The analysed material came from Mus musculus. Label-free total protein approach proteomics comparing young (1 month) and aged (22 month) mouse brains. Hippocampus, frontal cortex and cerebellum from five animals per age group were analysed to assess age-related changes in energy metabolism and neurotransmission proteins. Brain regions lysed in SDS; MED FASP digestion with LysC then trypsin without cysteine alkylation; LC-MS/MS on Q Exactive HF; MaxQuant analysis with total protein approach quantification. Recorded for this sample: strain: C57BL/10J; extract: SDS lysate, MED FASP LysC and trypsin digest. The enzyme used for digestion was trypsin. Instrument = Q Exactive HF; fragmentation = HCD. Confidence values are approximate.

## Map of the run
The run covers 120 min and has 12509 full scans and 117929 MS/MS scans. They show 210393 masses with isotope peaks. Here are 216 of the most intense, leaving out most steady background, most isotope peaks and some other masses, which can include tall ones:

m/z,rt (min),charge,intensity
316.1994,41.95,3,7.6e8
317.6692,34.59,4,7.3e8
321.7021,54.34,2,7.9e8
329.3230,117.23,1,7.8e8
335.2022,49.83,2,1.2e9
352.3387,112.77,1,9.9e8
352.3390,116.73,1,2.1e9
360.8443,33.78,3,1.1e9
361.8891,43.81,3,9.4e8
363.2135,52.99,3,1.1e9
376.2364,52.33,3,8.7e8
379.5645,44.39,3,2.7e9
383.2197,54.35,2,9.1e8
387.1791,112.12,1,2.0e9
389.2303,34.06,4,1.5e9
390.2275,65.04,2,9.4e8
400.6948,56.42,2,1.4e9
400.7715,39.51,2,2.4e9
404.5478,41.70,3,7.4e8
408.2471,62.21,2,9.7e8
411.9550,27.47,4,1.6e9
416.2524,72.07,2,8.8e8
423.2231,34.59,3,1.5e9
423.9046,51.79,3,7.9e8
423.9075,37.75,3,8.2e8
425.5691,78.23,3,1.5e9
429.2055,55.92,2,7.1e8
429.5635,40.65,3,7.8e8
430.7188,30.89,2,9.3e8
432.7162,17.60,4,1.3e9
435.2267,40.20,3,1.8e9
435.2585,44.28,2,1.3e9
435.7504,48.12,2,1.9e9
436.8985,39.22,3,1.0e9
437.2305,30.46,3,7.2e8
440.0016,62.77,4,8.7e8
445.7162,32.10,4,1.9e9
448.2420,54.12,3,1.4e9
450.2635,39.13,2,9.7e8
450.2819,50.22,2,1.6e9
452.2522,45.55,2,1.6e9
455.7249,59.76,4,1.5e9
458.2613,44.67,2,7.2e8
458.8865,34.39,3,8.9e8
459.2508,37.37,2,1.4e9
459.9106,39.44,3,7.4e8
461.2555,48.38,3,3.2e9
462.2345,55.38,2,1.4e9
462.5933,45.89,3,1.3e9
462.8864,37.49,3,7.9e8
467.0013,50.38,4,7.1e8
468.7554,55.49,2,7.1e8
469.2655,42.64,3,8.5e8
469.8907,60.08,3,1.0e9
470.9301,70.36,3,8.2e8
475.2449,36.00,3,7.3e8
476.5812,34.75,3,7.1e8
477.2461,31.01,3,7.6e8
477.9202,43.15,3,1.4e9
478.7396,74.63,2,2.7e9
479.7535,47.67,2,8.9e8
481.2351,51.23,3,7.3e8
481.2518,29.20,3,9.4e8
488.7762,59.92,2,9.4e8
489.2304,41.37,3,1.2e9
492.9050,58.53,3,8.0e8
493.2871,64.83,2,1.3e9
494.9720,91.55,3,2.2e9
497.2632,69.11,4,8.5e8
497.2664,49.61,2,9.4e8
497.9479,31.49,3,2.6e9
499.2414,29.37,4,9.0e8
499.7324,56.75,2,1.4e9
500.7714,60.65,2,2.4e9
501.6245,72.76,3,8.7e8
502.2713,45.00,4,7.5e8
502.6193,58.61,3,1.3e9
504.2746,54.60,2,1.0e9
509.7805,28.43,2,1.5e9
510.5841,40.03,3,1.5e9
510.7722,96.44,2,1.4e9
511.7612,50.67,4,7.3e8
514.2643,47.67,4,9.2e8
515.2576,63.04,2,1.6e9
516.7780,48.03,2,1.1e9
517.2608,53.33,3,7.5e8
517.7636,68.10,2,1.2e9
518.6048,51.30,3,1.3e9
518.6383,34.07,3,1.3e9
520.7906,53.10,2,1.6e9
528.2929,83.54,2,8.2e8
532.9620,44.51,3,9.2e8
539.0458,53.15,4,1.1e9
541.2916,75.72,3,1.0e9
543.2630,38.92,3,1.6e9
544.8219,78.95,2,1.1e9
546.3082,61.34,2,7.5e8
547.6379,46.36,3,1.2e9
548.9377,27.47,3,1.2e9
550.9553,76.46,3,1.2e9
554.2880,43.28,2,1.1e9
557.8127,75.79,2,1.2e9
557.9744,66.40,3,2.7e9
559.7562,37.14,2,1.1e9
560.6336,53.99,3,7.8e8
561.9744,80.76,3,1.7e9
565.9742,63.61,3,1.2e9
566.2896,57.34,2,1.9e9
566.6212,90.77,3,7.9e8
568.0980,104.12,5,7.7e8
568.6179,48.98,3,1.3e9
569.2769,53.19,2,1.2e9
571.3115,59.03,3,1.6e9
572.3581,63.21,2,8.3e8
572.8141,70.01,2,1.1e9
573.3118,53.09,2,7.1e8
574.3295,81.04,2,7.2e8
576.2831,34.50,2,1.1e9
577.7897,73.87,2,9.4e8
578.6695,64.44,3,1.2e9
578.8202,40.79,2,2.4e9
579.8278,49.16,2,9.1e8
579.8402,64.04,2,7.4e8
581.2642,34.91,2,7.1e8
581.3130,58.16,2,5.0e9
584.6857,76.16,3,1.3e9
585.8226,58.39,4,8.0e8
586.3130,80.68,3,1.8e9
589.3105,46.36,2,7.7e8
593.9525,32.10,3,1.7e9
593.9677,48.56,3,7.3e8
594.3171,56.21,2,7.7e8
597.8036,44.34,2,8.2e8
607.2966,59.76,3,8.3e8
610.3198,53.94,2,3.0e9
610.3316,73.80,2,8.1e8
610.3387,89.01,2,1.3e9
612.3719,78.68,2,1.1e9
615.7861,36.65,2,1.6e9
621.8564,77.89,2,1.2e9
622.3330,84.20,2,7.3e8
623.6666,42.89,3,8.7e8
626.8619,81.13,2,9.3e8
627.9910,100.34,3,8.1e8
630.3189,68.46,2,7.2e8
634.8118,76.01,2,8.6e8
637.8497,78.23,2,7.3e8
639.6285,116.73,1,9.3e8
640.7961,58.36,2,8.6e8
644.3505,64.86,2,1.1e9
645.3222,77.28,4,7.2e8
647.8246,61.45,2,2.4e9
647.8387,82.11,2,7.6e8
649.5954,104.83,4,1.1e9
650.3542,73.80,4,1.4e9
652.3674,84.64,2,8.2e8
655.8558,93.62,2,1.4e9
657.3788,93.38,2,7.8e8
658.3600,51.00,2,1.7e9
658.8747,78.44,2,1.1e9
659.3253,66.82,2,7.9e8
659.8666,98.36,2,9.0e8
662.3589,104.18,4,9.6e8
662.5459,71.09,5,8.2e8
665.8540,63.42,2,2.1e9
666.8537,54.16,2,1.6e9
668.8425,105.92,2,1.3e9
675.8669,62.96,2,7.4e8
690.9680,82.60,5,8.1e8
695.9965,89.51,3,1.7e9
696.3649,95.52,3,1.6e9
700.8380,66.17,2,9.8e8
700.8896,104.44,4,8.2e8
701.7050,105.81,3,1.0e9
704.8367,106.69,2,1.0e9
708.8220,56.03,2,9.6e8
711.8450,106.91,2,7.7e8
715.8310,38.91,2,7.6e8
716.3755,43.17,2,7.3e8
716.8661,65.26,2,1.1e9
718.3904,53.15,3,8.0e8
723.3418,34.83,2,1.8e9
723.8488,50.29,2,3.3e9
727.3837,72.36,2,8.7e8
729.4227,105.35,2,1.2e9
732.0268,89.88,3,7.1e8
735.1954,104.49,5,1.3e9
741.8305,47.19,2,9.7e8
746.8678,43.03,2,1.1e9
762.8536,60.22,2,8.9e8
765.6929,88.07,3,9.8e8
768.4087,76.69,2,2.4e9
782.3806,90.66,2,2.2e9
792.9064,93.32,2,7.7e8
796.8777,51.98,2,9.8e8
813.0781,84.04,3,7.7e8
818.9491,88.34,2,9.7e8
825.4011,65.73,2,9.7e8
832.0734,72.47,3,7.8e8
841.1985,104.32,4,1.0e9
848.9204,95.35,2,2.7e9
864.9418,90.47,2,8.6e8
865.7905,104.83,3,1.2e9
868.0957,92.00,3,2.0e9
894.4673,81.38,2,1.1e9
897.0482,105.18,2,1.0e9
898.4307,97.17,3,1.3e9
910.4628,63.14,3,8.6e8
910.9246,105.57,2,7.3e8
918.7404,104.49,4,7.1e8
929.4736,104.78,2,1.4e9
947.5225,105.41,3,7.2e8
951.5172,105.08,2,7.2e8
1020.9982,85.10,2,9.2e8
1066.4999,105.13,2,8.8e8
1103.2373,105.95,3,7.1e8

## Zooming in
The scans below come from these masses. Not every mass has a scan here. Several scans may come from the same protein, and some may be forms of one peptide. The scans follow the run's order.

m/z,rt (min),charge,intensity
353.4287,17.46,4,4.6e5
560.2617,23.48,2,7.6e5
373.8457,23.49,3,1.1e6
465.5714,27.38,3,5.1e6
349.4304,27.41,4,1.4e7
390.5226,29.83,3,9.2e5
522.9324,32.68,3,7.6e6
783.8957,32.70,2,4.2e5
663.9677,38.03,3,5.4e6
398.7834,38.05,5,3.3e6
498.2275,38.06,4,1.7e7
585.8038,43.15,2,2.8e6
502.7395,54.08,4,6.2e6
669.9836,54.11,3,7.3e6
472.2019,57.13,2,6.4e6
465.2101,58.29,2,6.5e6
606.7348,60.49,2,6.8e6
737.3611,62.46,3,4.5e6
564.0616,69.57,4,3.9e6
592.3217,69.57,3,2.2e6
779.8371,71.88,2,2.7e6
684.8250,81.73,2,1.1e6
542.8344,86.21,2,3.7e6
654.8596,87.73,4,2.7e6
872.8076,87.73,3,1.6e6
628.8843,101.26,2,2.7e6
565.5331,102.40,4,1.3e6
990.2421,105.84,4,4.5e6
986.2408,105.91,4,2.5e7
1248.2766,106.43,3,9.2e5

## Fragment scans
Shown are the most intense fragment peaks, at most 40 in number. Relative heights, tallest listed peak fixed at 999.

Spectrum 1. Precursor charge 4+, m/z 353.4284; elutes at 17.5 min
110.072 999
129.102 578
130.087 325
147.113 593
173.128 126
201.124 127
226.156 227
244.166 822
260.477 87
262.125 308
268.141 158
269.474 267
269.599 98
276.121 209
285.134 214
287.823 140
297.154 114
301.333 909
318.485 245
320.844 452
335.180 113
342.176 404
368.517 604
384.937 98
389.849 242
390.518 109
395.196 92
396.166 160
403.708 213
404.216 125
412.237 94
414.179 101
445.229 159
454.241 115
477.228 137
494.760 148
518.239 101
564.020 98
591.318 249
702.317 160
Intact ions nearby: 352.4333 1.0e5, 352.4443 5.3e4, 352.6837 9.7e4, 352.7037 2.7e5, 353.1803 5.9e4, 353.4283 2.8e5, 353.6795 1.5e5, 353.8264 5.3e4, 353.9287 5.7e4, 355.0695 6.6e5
Peak identities: 110.072 imm H | 129.102 y1-H2O | 130.087 y1-NH3 | 147.113 y1 | 226.156 y2-H2O | 244.166 y2 | 269.474 b6^3+ | 276.121 b4^2+ | 285.134 b2 | 318.485 b7^3+ | 389.849 b9^3+ | 395.196 b6-NH3^2+ | 396.166 b3-H2O | 403.708 b6^2+ | 414.179 b3 | 477.228 b7^2+ | 518.239 b8-NH3^2+
Top hit: HFEHVRM(ox)VDPK (prob. 99%)

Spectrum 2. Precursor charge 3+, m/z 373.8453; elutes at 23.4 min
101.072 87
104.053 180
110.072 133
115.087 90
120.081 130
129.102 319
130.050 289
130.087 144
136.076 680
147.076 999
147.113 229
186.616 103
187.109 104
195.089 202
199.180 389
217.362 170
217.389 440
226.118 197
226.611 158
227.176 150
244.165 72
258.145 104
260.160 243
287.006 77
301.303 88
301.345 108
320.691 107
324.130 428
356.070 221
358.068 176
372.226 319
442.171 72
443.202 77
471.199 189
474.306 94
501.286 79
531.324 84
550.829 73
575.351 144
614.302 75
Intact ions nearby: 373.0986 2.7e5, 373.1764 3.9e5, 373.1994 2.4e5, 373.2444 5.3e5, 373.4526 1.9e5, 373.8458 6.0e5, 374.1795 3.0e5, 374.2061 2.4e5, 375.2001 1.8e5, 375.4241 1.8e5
Peak identities: 101.072 imm Q | 110.072 imm H | 120.081 imm F | 129.102 y1-H2O | 130.087 y1-NH3 | 136.076 imm Y | 147.113 y1 | 186.616 y3^2+ | 195.089 b2 | 258.145 y2-NH3 | 324.130 b3 | 372.226 y3 | 443.202 a4 | 471.199 b4
Top hit: GHEFYNPQK (prob. 99%)

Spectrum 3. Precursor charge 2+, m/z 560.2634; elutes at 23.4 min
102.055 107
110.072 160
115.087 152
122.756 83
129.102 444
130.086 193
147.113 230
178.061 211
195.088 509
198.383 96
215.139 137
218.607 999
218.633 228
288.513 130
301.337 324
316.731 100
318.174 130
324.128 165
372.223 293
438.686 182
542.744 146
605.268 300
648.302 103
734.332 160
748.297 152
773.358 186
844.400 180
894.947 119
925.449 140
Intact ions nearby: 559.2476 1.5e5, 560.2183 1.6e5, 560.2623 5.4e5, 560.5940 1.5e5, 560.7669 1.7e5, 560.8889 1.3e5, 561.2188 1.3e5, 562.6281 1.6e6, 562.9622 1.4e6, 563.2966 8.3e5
Same neutral mass as scan 2, at another charge and at about the same time. Shared peaks include that scan's b2, b3, y1 and y3.
Peak identities: 102.055 imm E | 110.072 imm H | 129.102 y1-H2O | 130.086 y1-NH3 | 147.113 y1 | 195.088 b2 | 324.128 b3 | 372.223 y3 | 748.297 b6 | 925.449 y7
Top hit: GHEFYNPQK (prob. 95%)

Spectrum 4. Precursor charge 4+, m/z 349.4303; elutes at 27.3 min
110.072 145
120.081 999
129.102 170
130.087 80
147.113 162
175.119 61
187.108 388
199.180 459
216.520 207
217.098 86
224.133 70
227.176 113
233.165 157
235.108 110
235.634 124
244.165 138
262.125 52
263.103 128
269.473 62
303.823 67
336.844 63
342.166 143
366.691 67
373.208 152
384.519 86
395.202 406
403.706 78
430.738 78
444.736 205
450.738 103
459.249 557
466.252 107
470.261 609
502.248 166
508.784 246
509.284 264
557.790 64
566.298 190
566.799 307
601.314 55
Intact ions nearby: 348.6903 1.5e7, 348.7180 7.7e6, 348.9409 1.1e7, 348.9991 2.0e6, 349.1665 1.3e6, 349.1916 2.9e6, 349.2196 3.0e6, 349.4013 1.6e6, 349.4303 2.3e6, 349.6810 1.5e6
Compared with scan 1, this peptide measures about 15.99 Da lighter. The peaks in common include scan 1's b6^2+, b6^3+, y1 and y2. Shifted by that mass, divided by the ion's charge: scan 1's b9^3+ to 384.519.
Peak identities: 110.072 imm H | 120.081 imm F | 129.102 y1-H2O | 130.087 y1-NH3 | 147.113 y1 | 244.165 y2 | 269.473 b6^3+ | 342.166 y3-NH3 | 373.208 y6^2+ | 384.519 b9^3+ | 403.706 b6^2+ | 502.248 int. RMVD
Top hit: HFEHVRMVDPK (prob. 90%)

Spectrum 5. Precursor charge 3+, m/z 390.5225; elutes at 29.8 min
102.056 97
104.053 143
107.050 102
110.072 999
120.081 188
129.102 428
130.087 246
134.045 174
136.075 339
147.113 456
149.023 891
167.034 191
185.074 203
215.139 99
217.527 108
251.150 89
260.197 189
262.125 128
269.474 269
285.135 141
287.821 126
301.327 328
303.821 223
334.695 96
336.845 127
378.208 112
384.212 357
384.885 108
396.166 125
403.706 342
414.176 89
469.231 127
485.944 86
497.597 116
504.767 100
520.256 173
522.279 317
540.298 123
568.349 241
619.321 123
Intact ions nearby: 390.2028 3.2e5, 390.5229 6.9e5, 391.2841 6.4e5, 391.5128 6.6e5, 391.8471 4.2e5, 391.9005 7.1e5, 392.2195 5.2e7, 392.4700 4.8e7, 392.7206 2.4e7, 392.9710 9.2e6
Compared with scan 1, this peptide measures about 241.14 Da lighter. Shared peaks include that scan's b2, b3 and b6^2+.
Peak identities: 102.056 imm E | 104.053 imm M | 110.072 imm H | 120.081 imm F | 134.045 y1 | 285.135 b2 | 396.166 b3-H2O | 403.706 b6^2+ | 414.176 b3 | 469.231 b7^2+ | 520.256 y4 | 522.279 int. EHVR | 619.321 y5
Top hit: HFEHVRMVD (prob. 99%)

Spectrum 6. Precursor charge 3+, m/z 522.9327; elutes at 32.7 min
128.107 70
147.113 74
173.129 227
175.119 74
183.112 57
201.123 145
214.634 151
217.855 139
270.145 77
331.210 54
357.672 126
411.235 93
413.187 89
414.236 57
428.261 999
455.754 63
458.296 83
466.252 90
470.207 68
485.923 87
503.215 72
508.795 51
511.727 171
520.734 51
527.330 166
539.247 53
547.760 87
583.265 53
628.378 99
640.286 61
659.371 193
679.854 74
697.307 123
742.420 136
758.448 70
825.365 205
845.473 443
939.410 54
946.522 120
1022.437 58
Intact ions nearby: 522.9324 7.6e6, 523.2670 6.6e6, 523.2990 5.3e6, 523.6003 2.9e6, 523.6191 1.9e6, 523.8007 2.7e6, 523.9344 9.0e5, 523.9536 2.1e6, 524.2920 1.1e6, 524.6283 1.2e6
Peak identities: 173.129 int. TV-CO | 175.119 y1 | 183.112 int. TV-H2O | 201.123 int. TV | 214.634 y4^2+ | 331.210 y3 | 411.235 y4-NH3 | 413.187 b8^2+ | 428.261 y4 | 470.207 b9^2+ | 511.727 b10-H2O^2+ | 520.734 b10^2+ | 527.330 y5 | 583.265 b5 | 628.378 y6 | 640.286 b6 | 697.307 b7 | 742.420 y7 | 825.365 b8 | 939.410 b9 | 1022.437 b10-H2O
Top hit: PREPCGGQNTVPGVR (prob. 99%)

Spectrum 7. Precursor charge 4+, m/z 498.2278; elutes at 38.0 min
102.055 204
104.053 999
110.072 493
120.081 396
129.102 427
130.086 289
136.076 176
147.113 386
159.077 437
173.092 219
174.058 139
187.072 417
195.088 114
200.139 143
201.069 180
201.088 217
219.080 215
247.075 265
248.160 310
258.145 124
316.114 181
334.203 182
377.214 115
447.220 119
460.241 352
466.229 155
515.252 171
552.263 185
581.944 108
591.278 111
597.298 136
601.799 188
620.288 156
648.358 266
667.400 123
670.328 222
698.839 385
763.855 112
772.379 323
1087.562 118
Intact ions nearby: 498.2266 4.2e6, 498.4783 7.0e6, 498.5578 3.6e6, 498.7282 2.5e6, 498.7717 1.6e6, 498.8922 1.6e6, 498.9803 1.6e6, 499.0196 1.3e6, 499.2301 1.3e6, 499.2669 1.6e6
Peak identities: 102.055 imm E | 104.053 imm M | 110.072 imm H | 120.081 imm F | 129.102 y1-H2O | 130.086 y1-NH3 | 147.113 y1 | 159.077 int. DA-CO | 173.092 int. AE-CO | 187.072 int. DA | 195.088 int. GH | 201.088 int. AE | 219.080 a2 | 247.075 b2 | 258.145 y2-NH3 | 316.114 int. DAE | 334.203 y5^2+ | 447.220 y11^3+ | 466.229 y12^3+ | 515.252 y13^3+ | 581.944 y15^3+ | 601.799 y10^2+ | 620.288 y16^3+ | 667.400 y5 | 670.328 y11^2+ | 698.839 y12^2+ | 763.855 y13-NH3^2+ | 772.379 y13^2+ | 1087.562 y9
Top hit: MDAEFGHDSGFEVRHQK (prob. 99%)

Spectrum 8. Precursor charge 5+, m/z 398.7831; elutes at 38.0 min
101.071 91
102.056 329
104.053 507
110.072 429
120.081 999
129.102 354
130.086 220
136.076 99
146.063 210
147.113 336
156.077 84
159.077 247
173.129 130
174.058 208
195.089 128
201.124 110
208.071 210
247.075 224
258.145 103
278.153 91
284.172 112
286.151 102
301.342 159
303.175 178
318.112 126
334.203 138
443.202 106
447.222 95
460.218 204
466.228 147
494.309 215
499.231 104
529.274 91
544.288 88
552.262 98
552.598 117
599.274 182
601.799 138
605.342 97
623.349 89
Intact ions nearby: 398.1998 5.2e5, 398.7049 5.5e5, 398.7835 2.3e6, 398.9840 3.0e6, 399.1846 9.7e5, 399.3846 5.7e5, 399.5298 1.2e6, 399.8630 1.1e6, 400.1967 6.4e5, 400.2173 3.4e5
Same neutral mass as scan 7, at another charge and at about the same time. The peaks in common include that scan's b2, y1, y5^2+, y10^2+, y11^3+ and y12^3+.
Peak identities: 101.071 imm Q | 102.056 imm E | 104.053 imm M | 110.072 imm H | 120.081 imm F | 129.102 y1-H2O | 130.086 y1-NH3 | 147.113 y1 | 195.089 int. GH | 247.075 b2 | 258.145 y2-NH3 | 318.112 b3 | 334.203 y5^2+ | 447.222 y11^3+ | 466.228 y12^3+ | 544.288 y9^2+ | 601.799 y10^2+
Top hit: MDAEFGHDSGFEVRHQK (prob. 99%)

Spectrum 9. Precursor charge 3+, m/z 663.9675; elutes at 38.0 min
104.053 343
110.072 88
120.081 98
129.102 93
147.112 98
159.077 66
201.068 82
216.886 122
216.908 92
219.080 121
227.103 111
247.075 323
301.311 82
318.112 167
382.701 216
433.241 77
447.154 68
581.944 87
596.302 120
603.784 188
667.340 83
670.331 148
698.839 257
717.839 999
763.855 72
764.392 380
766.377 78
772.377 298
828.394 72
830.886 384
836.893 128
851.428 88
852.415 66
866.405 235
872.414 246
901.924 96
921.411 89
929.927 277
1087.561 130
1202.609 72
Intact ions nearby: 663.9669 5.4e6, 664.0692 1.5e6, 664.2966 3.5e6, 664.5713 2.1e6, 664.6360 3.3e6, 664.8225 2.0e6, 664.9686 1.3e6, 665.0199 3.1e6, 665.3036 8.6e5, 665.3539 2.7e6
The same neutral mass as scan 7, at another charge and at about the same time. Shared peaks include that scan's b2, y1, y9, y11^2+, y12^2+, y13^2+ and y15^3+.
Peak identities: 104.053 imm M | 110.072 imm H | 120.081 imm F | 129.102 y1-H2O | 147.112 y1 | 219.080 a2 | 247.075 b2 | 318.112 b3 | 447.154 b4 | 581.944 y15^3+ | 670.331 y11^2+ | 698.839 y12^2+ | 763.855 y13-NH3^2+ | 772.377 y13^2+ | 836.893 y14^2+ | 872.414 y15^2+ | 921.411 y16-NH3^2+ | 929.927 y16^2+ | 1087.561 y9
Top hit: MDAEFGHDSGFEVRHQK (prob. 99%)

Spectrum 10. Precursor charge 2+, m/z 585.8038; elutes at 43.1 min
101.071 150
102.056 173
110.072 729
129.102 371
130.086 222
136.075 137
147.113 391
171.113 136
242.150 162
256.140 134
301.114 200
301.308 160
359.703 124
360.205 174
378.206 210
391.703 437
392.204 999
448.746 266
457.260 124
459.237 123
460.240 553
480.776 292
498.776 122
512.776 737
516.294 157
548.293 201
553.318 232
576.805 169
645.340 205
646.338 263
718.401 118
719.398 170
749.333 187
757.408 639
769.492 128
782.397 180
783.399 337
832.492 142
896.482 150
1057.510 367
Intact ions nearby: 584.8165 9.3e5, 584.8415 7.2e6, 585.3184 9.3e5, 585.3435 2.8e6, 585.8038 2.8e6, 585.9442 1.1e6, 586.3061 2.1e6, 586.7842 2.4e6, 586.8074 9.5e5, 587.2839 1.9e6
Peak identities: 102.056 imm E | 129.102 y1-H2O | 130.086 y1-NH3 | 147.113 y1 | 171.113 b2 | 301.114 int. GGGE | 460.240 y4 | 757.408 y7 | 1057.510 y11
Top hit: IGGGEPSLPSEK (prob. 90%)

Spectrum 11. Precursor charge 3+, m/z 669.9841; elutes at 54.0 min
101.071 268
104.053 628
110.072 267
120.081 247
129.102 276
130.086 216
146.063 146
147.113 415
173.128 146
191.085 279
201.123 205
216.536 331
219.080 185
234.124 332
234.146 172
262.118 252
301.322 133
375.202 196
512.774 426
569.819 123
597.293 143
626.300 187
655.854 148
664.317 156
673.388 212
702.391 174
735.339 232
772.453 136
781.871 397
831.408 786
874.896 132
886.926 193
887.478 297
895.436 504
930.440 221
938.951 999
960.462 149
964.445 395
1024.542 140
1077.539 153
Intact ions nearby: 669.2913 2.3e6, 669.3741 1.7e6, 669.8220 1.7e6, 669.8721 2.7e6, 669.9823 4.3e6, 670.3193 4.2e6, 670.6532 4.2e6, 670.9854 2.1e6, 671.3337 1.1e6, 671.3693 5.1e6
Peak identities: 101.071 imm Q | 104.053 imm M | 129.102 y1-H2O | 130.086 y1-NH3 | 147.113 y1 | 191.085 a2 | 201.123 y2-NH3 | 219.080 b2 | 597.293 y14^3+ | 626.300 y15^3+ | 702.391 y6 | 781.871 y12^2+ | 831.408 y13^2+ | 886.926 y14-NH3^2+ | 895.436 y14^2+ | 930.440 y15-NH3^2+ | 938.951 y15^2+
Top hit: MSQVMREWEEAERQAK (prob. 90%)

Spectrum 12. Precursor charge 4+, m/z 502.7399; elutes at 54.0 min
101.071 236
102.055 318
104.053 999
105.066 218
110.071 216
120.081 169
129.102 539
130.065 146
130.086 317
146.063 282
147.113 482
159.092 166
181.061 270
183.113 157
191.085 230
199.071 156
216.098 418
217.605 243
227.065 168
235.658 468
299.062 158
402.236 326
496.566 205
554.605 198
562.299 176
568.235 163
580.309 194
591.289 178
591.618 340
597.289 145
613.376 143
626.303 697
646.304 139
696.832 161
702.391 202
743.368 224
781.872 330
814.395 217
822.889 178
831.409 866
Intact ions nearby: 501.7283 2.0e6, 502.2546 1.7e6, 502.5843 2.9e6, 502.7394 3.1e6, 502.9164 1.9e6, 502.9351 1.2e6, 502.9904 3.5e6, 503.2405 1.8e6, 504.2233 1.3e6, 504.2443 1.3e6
Same neutral mass as scan 11, in a different charge state and at about the same time. The peaks in common include that scan's y1, y6, y12^2+, y13^2+, y14^3+ and y15^3+.
Peak identities: 101.071 imm Q | 102.055 imm E | 104.053 imm M | 129.102 y1-H2O | 130.086 y1-NH3 | 147.113 y1 | 159.092 imm W | 191.085 a2 | 216.098 int. SQ | 554.605 y13^3+ | 597.289 y14^3+ | 626.303 y15^3+ | 702.391 y6 | 781.872 y12^2+ | 814.395 y7-NH3 | 822.889 y13-NH3^2+ | 831.409 y13^2+
Top hit: MSQVMREWEEAERQAK (prob. 90%)

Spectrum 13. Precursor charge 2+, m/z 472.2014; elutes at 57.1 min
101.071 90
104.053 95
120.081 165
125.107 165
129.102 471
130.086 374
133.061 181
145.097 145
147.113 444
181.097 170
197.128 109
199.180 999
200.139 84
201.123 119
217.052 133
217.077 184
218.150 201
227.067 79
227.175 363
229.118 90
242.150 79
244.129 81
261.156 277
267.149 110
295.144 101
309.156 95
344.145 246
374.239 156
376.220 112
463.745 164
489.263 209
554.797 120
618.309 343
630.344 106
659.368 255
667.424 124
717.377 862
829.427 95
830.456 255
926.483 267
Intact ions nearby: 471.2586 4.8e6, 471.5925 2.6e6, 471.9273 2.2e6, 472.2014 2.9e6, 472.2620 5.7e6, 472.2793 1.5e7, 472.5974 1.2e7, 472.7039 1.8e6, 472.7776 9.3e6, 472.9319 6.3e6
Peak identities: 101.071 imm Q | 104.053 imm M | 120.081 imm F | 133.061 y1 | 267.149 a2 | 295.144 b2
Top hit: FFEQMQN (prob. 80%); alternatively anything else (prob. 20%)

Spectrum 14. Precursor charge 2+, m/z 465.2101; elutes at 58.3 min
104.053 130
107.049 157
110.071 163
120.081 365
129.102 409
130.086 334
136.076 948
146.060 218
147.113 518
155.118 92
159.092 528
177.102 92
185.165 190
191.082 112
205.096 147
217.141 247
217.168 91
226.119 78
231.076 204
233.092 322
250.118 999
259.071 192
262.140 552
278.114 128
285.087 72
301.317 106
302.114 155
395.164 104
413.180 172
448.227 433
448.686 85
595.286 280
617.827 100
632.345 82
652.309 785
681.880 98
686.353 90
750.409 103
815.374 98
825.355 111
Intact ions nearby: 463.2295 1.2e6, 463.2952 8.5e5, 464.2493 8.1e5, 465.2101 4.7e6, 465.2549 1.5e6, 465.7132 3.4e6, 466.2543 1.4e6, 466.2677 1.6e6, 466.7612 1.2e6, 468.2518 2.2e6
Peak identities: 120.081 imm F | 129.102 y1-H2O | 130.086 y1-NH3 | 136.076 imm Y | 147.113 y1 | 159.092 imm W | 177.102 int. GF-CO | 205.096 int. GF | 250.118 a2 | 262.140 y2 | 278.114 b2 | 302.114 int. WD | 595.286 y4 | 652.309 y5 | 815.374 y6
Top hit: NYGFWDK (prob. 99%)

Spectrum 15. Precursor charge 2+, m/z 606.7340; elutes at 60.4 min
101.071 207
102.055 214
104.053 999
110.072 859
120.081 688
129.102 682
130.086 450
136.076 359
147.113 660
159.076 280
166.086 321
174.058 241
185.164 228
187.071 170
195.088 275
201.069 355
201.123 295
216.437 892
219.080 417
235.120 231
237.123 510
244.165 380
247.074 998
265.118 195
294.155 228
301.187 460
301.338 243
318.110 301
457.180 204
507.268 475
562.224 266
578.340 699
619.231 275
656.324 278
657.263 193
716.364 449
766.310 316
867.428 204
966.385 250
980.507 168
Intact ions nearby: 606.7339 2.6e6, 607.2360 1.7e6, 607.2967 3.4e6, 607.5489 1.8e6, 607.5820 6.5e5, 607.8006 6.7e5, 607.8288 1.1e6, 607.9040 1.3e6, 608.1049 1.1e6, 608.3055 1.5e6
Peak identities: 102.055 imm E | 104.053 imm M | 110.072 imm H | 120.081 imm F | 166.086 y1 | 219.080 a2 | 247.074 b2 | 318.110 b3 | 457.180 int. FGHD | 562.224 y5 | 766.310 y7 | 966.385 y9
Top hit: MDAEFGHDSGF (prob. 99%)

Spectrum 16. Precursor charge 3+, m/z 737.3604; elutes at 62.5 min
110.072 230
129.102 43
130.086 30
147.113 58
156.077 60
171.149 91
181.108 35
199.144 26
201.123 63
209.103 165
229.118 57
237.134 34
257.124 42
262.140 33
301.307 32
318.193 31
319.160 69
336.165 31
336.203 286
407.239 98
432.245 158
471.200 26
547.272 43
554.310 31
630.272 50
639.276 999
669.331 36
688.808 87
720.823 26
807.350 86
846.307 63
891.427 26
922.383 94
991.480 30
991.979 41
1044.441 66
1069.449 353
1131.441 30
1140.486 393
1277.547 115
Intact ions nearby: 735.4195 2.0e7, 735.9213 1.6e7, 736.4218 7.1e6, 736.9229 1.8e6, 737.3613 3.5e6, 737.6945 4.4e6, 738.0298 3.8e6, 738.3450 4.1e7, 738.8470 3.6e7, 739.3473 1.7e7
Peak identities: 110.072 imm H | 156.077 y1 | 201.123 a2 | 229.118 b2 | 257.124 y2 | 891.427 y15^2+ | 991.480 y17^2+ | 991.979 y17^2+ 13C
Top hit: VESLEQEAANERQQLVETH (prob. 60%); alternatively anything else (prob. 40%)

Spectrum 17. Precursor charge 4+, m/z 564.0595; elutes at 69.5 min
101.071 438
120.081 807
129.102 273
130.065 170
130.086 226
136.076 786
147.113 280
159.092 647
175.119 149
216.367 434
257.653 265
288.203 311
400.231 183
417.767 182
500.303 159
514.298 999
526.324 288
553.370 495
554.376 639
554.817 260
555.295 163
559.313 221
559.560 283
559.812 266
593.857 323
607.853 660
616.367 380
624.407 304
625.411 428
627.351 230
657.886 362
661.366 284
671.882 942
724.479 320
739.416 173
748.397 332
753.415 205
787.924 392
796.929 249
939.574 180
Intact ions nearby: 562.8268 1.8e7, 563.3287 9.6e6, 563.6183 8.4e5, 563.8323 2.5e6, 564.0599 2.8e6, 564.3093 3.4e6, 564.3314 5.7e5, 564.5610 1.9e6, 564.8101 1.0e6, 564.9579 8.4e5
Peak identities: 101.071 imm Q | 120.081 imm F | 136.076 imm Y | 175.119 y1 | 257.653 y4^2+ | 288.203 y2 | 514.298 y4 | 526.324 b10^2+ | 559.560 prec-H2O^4+ | 559.812 prec-H2O^4+ 13C | 607.853 b11^2+ | 661.366 y5 | 671.882 b12^2+ | 748.397 y6 | 753.415 b13^2+ | 787.924 b14-H2O^2+ | 796.929 b14^2+
Top hit: VVPRRTLATGYQYSFPELR (prob. 90%)

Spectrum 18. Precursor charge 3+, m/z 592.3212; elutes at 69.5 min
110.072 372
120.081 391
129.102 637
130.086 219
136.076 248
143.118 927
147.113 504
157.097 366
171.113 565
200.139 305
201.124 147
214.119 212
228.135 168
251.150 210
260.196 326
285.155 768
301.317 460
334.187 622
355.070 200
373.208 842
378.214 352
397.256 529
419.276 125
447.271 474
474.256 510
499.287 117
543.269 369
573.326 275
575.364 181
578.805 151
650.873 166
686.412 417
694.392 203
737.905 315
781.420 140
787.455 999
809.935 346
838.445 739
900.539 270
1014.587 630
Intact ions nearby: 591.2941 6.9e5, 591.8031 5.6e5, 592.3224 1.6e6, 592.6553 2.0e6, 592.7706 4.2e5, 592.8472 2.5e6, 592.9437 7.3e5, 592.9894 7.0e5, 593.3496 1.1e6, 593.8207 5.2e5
Peak identities: 129.102 a2 | 130.086 y1-NH3 | 147.113 y1 | 157.097 b2 | 214.119 b3 | 260.196 y2 | 650.873 y11^2+ | 694.392 y12^2+ | 737.905 y13^2+ | 781.420 y14^2+ | 809.935 y15^2+ | 838.445 y16^2+
Top hit: VGGSSSGDLMIRNIQLK (prob. 99%)

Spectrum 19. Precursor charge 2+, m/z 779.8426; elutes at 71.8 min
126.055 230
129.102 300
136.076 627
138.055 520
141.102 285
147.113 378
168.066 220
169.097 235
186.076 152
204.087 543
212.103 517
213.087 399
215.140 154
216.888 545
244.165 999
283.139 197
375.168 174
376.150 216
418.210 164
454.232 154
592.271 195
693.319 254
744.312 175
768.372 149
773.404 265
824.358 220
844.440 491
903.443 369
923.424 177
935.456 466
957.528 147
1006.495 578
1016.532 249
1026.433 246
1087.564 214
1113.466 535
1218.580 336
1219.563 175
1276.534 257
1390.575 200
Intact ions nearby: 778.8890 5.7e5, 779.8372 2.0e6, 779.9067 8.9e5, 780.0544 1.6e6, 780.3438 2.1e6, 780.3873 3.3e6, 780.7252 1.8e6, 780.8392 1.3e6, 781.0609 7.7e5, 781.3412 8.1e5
Peak identities: 129.102 y1-H2O | 136.076 imm Y | 141.102 a2 | 147.113 y1 | 169.097 b2 | 283.139 b3 | 375.168 int. PNY | 592.271 y5 | 693.319 y6 | 744.312 y13^2+ | 824.358 y7 | 923.424 y8 | 1026.433 y9 | 1113.466 y10 | 1276.534 y11 | 1390.575 y12
Top hit: APNYSCVMTGSWDK (prob. 90%)

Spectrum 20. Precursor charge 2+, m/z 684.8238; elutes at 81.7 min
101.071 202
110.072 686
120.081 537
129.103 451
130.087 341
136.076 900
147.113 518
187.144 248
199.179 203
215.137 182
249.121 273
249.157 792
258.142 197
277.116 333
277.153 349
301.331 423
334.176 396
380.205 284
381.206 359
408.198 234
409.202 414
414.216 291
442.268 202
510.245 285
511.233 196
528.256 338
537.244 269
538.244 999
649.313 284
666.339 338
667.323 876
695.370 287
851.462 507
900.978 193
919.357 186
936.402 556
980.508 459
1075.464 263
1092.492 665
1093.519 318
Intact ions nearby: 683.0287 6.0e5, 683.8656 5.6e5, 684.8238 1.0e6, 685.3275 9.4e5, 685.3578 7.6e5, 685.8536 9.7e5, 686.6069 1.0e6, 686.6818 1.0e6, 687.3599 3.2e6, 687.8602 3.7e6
Peak identities: 120.081 imm F | 136.076 imm Y | 249.157 a2 | 277.153 b2 | 334.176 b3 | 528.256 b9-H2O^2+ | 538.244 y9-NH3^2+ | 936.402 y7 | 1075.464 y9-NH3 | 1092.492 y9
Top hit: LYGVYCFRAYN (prob. 90%)

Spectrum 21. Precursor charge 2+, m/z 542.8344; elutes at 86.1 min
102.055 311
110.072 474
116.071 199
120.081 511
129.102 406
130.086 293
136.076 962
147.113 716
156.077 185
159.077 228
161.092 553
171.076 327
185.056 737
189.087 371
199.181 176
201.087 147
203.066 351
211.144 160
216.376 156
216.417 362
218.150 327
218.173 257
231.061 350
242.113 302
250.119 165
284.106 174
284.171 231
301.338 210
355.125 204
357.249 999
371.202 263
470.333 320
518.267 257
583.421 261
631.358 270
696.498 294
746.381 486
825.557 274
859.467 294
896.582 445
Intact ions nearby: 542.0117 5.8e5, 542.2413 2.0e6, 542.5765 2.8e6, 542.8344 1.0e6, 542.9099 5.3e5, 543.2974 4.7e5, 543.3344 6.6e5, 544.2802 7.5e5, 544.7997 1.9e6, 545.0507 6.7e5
Peak identities: 102.055 imm E | 129.102 y1-H2O | 130.086 y1-NH3 | 147.113 y1 | 161.092 a2 | 171.076 b2-H2O | 189.087 b2 | 242.113 b3-H2O | 357.249 y3 | 470.333 y4 | 583.421 y5 | 696.498 y6 | 896.582 y8
Top hit: TSAELLLPIK (prob. 99%)

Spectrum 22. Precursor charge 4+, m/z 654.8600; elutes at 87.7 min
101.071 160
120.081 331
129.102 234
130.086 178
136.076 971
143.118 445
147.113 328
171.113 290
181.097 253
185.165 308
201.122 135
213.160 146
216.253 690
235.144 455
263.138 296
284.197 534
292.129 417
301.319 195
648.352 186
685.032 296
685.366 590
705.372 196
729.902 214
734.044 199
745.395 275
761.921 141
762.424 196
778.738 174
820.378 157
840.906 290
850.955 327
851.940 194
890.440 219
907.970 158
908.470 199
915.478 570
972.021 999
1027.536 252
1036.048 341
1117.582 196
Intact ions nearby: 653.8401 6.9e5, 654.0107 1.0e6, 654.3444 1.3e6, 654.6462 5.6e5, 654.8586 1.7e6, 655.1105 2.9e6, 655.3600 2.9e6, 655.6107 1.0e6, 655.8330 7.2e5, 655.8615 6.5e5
Peak identities: 101.071 imm Q | 120.081 imm F | 129.102 y1-H2O | 130.086 y1-NH3 | 136.076 imm Y | 143.118 a2 | 147.113 y1 | 171.113 b2 | 185.165 int. IV-CO | 213.160 int. IV | 235.144 int. VY-CO | 263.138 int. VY | 284.197 b3 | 292.129 int. YQ | 648.352 y16^3+ | 729.902 y12^2+ | 745.395 y18^3+ | 850.955 y14^2+ | 915.478 y15^2+ | 972.021 y16^2+ | 1027.536 y17-NH3^2+ | 1036.048 y17^2+ | 1117.582 y18^2+
Top hit: GLIVYQLENQPSEFRRIESPLK (prob. 90%)

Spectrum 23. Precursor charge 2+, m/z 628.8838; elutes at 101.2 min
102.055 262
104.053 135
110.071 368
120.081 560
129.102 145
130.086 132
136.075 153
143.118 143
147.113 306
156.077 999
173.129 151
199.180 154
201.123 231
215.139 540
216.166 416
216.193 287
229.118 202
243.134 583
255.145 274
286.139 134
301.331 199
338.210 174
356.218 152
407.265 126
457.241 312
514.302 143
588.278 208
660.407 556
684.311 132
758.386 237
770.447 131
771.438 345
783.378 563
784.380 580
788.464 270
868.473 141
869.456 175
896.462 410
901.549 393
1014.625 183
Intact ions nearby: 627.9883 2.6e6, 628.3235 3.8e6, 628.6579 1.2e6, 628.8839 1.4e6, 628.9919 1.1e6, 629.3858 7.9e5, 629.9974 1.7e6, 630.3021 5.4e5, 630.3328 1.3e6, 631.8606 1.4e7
Peak identities: 102.055 a1 | 120.081 imm F | 129.102 y1-H2O | 130.086 y1-NH3 | 147.113 y1 | 215.139 a2 | 243.134 b2 | 338.210 b3-H2O | 356.218 b3 | 407.265 y3 | 660.407 y6 | 771.438 y7-NH3 | 788.464 y7 | 901.549 y8 | 1014.625 y9
Top hit: ELLLQGPVFIK (prob. 99%)

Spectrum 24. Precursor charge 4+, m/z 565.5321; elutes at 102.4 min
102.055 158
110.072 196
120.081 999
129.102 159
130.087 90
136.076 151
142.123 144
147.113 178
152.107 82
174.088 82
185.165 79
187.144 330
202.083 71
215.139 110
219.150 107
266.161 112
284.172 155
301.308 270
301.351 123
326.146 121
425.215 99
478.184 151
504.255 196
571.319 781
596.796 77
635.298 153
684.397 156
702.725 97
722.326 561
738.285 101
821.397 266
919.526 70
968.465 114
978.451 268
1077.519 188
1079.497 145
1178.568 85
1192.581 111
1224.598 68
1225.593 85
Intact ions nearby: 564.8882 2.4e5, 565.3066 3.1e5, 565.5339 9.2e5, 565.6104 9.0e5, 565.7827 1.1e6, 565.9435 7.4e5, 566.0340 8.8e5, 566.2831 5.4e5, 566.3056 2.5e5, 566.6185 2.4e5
Peak identities: 102.055 imm E | 110.072 imm H | 120.081 imm F | 129.102 y1-H2O | 130.087 y1-NH3 | 136.076 imm Y | 147.113 y1 | 187.144 a2 | 215.139 b2 | 266.161 y2-H2O | 284.172 y2 | 504.255 y4 | 596.796 b10^2+ | 635.298 y5 | 722.326 y6 | 821.397 y7 | 968.465 y8 | 1192.581 b10
Top hit: LTSDYLREVDVFVSMGYHK (prob. 99%)

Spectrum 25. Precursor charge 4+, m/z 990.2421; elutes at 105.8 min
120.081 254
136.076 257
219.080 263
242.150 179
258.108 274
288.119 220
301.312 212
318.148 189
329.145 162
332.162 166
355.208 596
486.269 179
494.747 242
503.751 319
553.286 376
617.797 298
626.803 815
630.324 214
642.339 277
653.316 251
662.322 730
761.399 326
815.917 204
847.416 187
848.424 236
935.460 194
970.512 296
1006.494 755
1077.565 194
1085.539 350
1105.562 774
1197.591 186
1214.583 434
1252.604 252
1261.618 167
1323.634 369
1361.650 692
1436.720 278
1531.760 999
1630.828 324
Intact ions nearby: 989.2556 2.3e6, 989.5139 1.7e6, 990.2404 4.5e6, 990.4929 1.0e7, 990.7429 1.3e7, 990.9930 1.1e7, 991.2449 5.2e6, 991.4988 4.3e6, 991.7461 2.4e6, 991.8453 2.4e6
Peak identities: 120.081 imm F | 136.076 imm Y | 219.080 int. M(ox)A | 242.150 int. LQ | 258.108 int. QE | 288.119 int. EAS | 318.148 int. AVM(ox) | 329.145 int. QEA | 332.162 int. M(ox)AL | 355.208 y3 | 486.269 b4 | 494.747 b9-H2O^2+ | 503.751 b9^2+ | 553.286 b10^2+ | 617.797 b11-H2O^2+ | 626.803 b11^2+ | 642.339 y6 | 653.316 b12-H2O^2+ | 662.322 b12^2+ | 761.399 b6 | 815.917 y15^2+ | 847.416 b15^2+ | 848.424 b7 | 935.460 b8 | 970.512 y9 | 1006.494 b9 | 1077.565 a10 | 1085.539 y10 | 1105.562 b10 | 1197.591 y22^2+ | 1214.583 y11 | 1252.604 b11 | 1261.618 y23^2+ | 1323.634 b12 | 1361.650 y12 | 1436.720 b13 | 1531.760 y14 | 1630.828 y15
Top hit: TDLRFQSSAVM(ox)ALQEASEAYLVGLFEDTNLCAIHAK (prob. 99%)

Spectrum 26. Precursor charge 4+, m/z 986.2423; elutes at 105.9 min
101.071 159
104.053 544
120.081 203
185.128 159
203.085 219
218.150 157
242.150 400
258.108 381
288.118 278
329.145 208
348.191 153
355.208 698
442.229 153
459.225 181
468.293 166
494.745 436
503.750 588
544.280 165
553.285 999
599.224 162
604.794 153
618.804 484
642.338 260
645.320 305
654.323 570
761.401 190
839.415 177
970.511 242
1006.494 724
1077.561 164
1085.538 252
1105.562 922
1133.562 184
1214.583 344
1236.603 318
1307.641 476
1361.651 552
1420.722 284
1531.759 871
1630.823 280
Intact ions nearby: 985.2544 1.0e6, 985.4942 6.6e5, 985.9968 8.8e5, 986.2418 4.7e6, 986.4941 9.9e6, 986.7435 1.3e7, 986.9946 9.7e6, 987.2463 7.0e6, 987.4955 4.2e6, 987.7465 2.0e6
Relative to scan 25, this peptide measures about 16.00 Da lighter. The peaks in common include scan 25's y3, y6, y9, y10, y11, y12, y14 and y15. Moved by the same mass, divided by the ion's charge: that scan's b11 to 1236.603, b11^2+ to 618.804, b12 to 1307.641, b12^2+ to 654.323, b13 to 1420.722.
Peak identities: 101.071 imm Q | 104.053 imm M | 120.081 imm F | 185.128 int. AL | 203.085 int. MA | 218.150 y2 | 242.150 int. LQ | 258.108 int. QE | 288.118 int. EAS | 329.145 int. QEA | 348.191 int. AYL | 355.208 y3 | 442.229 int. ALQE | 459.225 b8-H2O^2+ | 468.293 y4 | 494.745 b9-H2O^2+ | 503.750 b9^2+ | 544.280 y15^3+ | 553.285 b10^2+ | 618.804 b11^2+ | 642.338 y6 | 645.320 b12-H2O^2+ | 654.323 b12^2+ | 839.415 b15^2+ | 970.511 y9 | 1006.494 b9 | 1077.561 a10 | 1085.538 y10 | 1105.562 b10 | 1214.583 y11 | 1236.603 b11 | 1307.641 b12 | 1361.651 y12 | 1420.722 b13 | 1531.759 y14 | 1630.823 y15
Top hit: TDLRFQSSAVMALQEASEAYLVGLFEDTNLCAIHAK (prob. 90%)

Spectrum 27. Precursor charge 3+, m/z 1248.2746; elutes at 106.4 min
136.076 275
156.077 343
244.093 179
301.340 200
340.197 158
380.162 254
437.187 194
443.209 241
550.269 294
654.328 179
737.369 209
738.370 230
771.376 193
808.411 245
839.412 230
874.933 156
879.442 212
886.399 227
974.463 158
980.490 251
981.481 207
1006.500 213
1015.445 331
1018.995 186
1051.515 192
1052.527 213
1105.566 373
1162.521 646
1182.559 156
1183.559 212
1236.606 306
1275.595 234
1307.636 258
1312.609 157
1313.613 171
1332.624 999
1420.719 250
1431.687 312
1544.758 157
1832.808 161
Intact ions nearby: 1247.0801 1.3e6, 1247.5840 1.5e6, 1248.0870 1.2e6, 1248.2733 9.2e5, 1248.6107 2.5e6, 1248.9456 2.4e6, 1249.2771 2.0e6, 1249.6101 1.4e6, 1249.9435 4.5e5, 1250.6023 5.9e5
Compared with scan 26, this peptide measures about 199.14 Da lighter. The peaks in common include scan 26's b9, b10, b11, b12, b12^2+, b13 and b15^2+. Shifted by that mass: that scan's y6 to 443.209 (y4 here), y9 to 771.376 (y7 here), y10 to 886.399 (y8 here), y11 to 1015.445 (y9 here), y12 to 1162.521 (y10 here).
Peak identities: 136.076 imm Y | 156.077 y1 | 340.197 y3 | 443.209 y4 | 654.328 b12^2+ | 771.376 y7 | 839.412 b15^2+ | 874.933 b16^2+ | 886.399 y8 | 974.463 b18-NH3^2+ | 1006.500 b9 | 1015.445 y9 | 1105.566 b10 | 1162.521 y10 | 1236.606 b11 | 1275.595 y11 | 1307.636 b12 | 1332.624 y12 | 1420.719 b13 | 1431.687 y13 | 1544.758 y14
Top hit: TDLRFQSSAVMALQEASEAYLVGLFEDTNLCAIH (prob. 99%)

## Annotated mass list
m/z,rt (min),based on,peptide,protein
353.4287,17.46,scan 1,HFEHVRM(ox)VDPK,App
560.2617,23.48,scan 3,GHEFYNPQK,Rae1
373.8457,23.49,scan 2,GHEFYNPQK,Rae1
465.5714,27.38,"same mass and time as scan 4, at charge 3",HFEHVRMVDPK,App
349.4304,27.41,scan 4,HFEHVRMVDPK,App
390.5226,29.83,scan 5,HFEHVRMVD,App
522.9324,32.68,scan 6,PREPCGGQNTVPGVR,Hapln1
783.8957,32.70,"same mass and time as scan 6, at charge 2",PREPCGGQNTVPGVR,Hapln1
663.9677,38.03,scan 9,MDAEFGHDSGFEVRHQK,App
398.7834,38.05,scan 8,MDAEFGHDSGFEVRHQK,App
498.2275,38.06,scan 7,MDAEFGHDSGFEVRHQK,App
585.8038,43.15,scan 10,IGGGEPSLPSEK,Cntn3
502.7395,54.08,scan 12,MSQVMREWEEAERQAK,App
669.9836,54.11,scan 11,MSQVMREWEEAERQAK,App
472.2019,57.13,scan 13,FFEQMQN (uncertain),"App, if the peptide is right"
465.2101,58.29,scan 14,NYGFWDK,Hapln1
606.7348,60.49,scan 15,MDAEFGHDSGF,App
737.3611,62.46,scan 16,VESLEQEAANERQQLVETH (uncertain),"App, if the peptide is right"
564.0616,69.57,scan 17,VVPRRTLATGYQYSFPELR,Sdr39u1
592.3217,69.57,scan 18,VGGSSSGDLMIRNIQLK,Cntn3
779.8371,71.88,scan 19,APNYSCVMTGSWDK,Rae1
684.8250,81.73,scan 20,LYGVYCFRAYN,Hapln1
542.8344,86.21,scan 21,TSAELLLPIK,Cntn3
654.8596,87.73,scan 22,GLIVYQLENQPSEFRRIESPLK,Rae1
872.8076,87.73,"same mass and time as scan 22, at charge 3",GLIVYQLENQPSEFRRIESPLK,Rae1
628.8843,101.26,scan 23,ELLLQGPVFIK,Cntn3
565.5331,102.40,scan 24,LTSDYLREVDVFVSMGYHK,Hapln1
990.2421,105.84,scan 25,TDLRFQSSAVM(ox)ALQEASEAYLVGLFEDTNLCAIHAK,H3c2
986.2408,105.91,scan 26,TDLRFQSSAVMALQEASEAYLVGLFEDTNLCAIHAK,H3c2
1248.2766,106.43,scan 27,TDLRFQSSAVMALQEASEAYLVGLFEDTNLCAIH,H3c2

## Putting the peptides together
- Scans 1, 4, 5, 7, 8, 9, 11, 12 and 15: 5 peptides of Amyloid-beta precursor protein (App, P12023). These scans cover residues 406-421, 511-521 and 671-687 of its 770 residues. Scans 13 and 16 may belong here too.
- Scans 2, 3, 19 and 22: 3 peptides of mRNA export factor (Rae1, Q8C570). These scans cover residues 138-151, 191-212 and 341-349 of its 368 residues.
- Scans 6, 14, 20 and 24: 4 peptides of Hyaluronan and proteoglycan link protein 1 (Hapln1, Q9QUP5). These scans cover residues 86-104, 224-245 and 346-356 of its 356 residues.
- Scans 10, 18, 21 and 23: 4 peptides of Contactin-3 (Cntn3, Q07409). These scans cover residues 20-30, 554-570, 681-692 and 958-967 of its 1028 residues.
- Scans 25, 26 and 27: 2 peptides of Histone H3.2 (H3c2, P84228). These scans cover residues 81-116 of its 136 residues.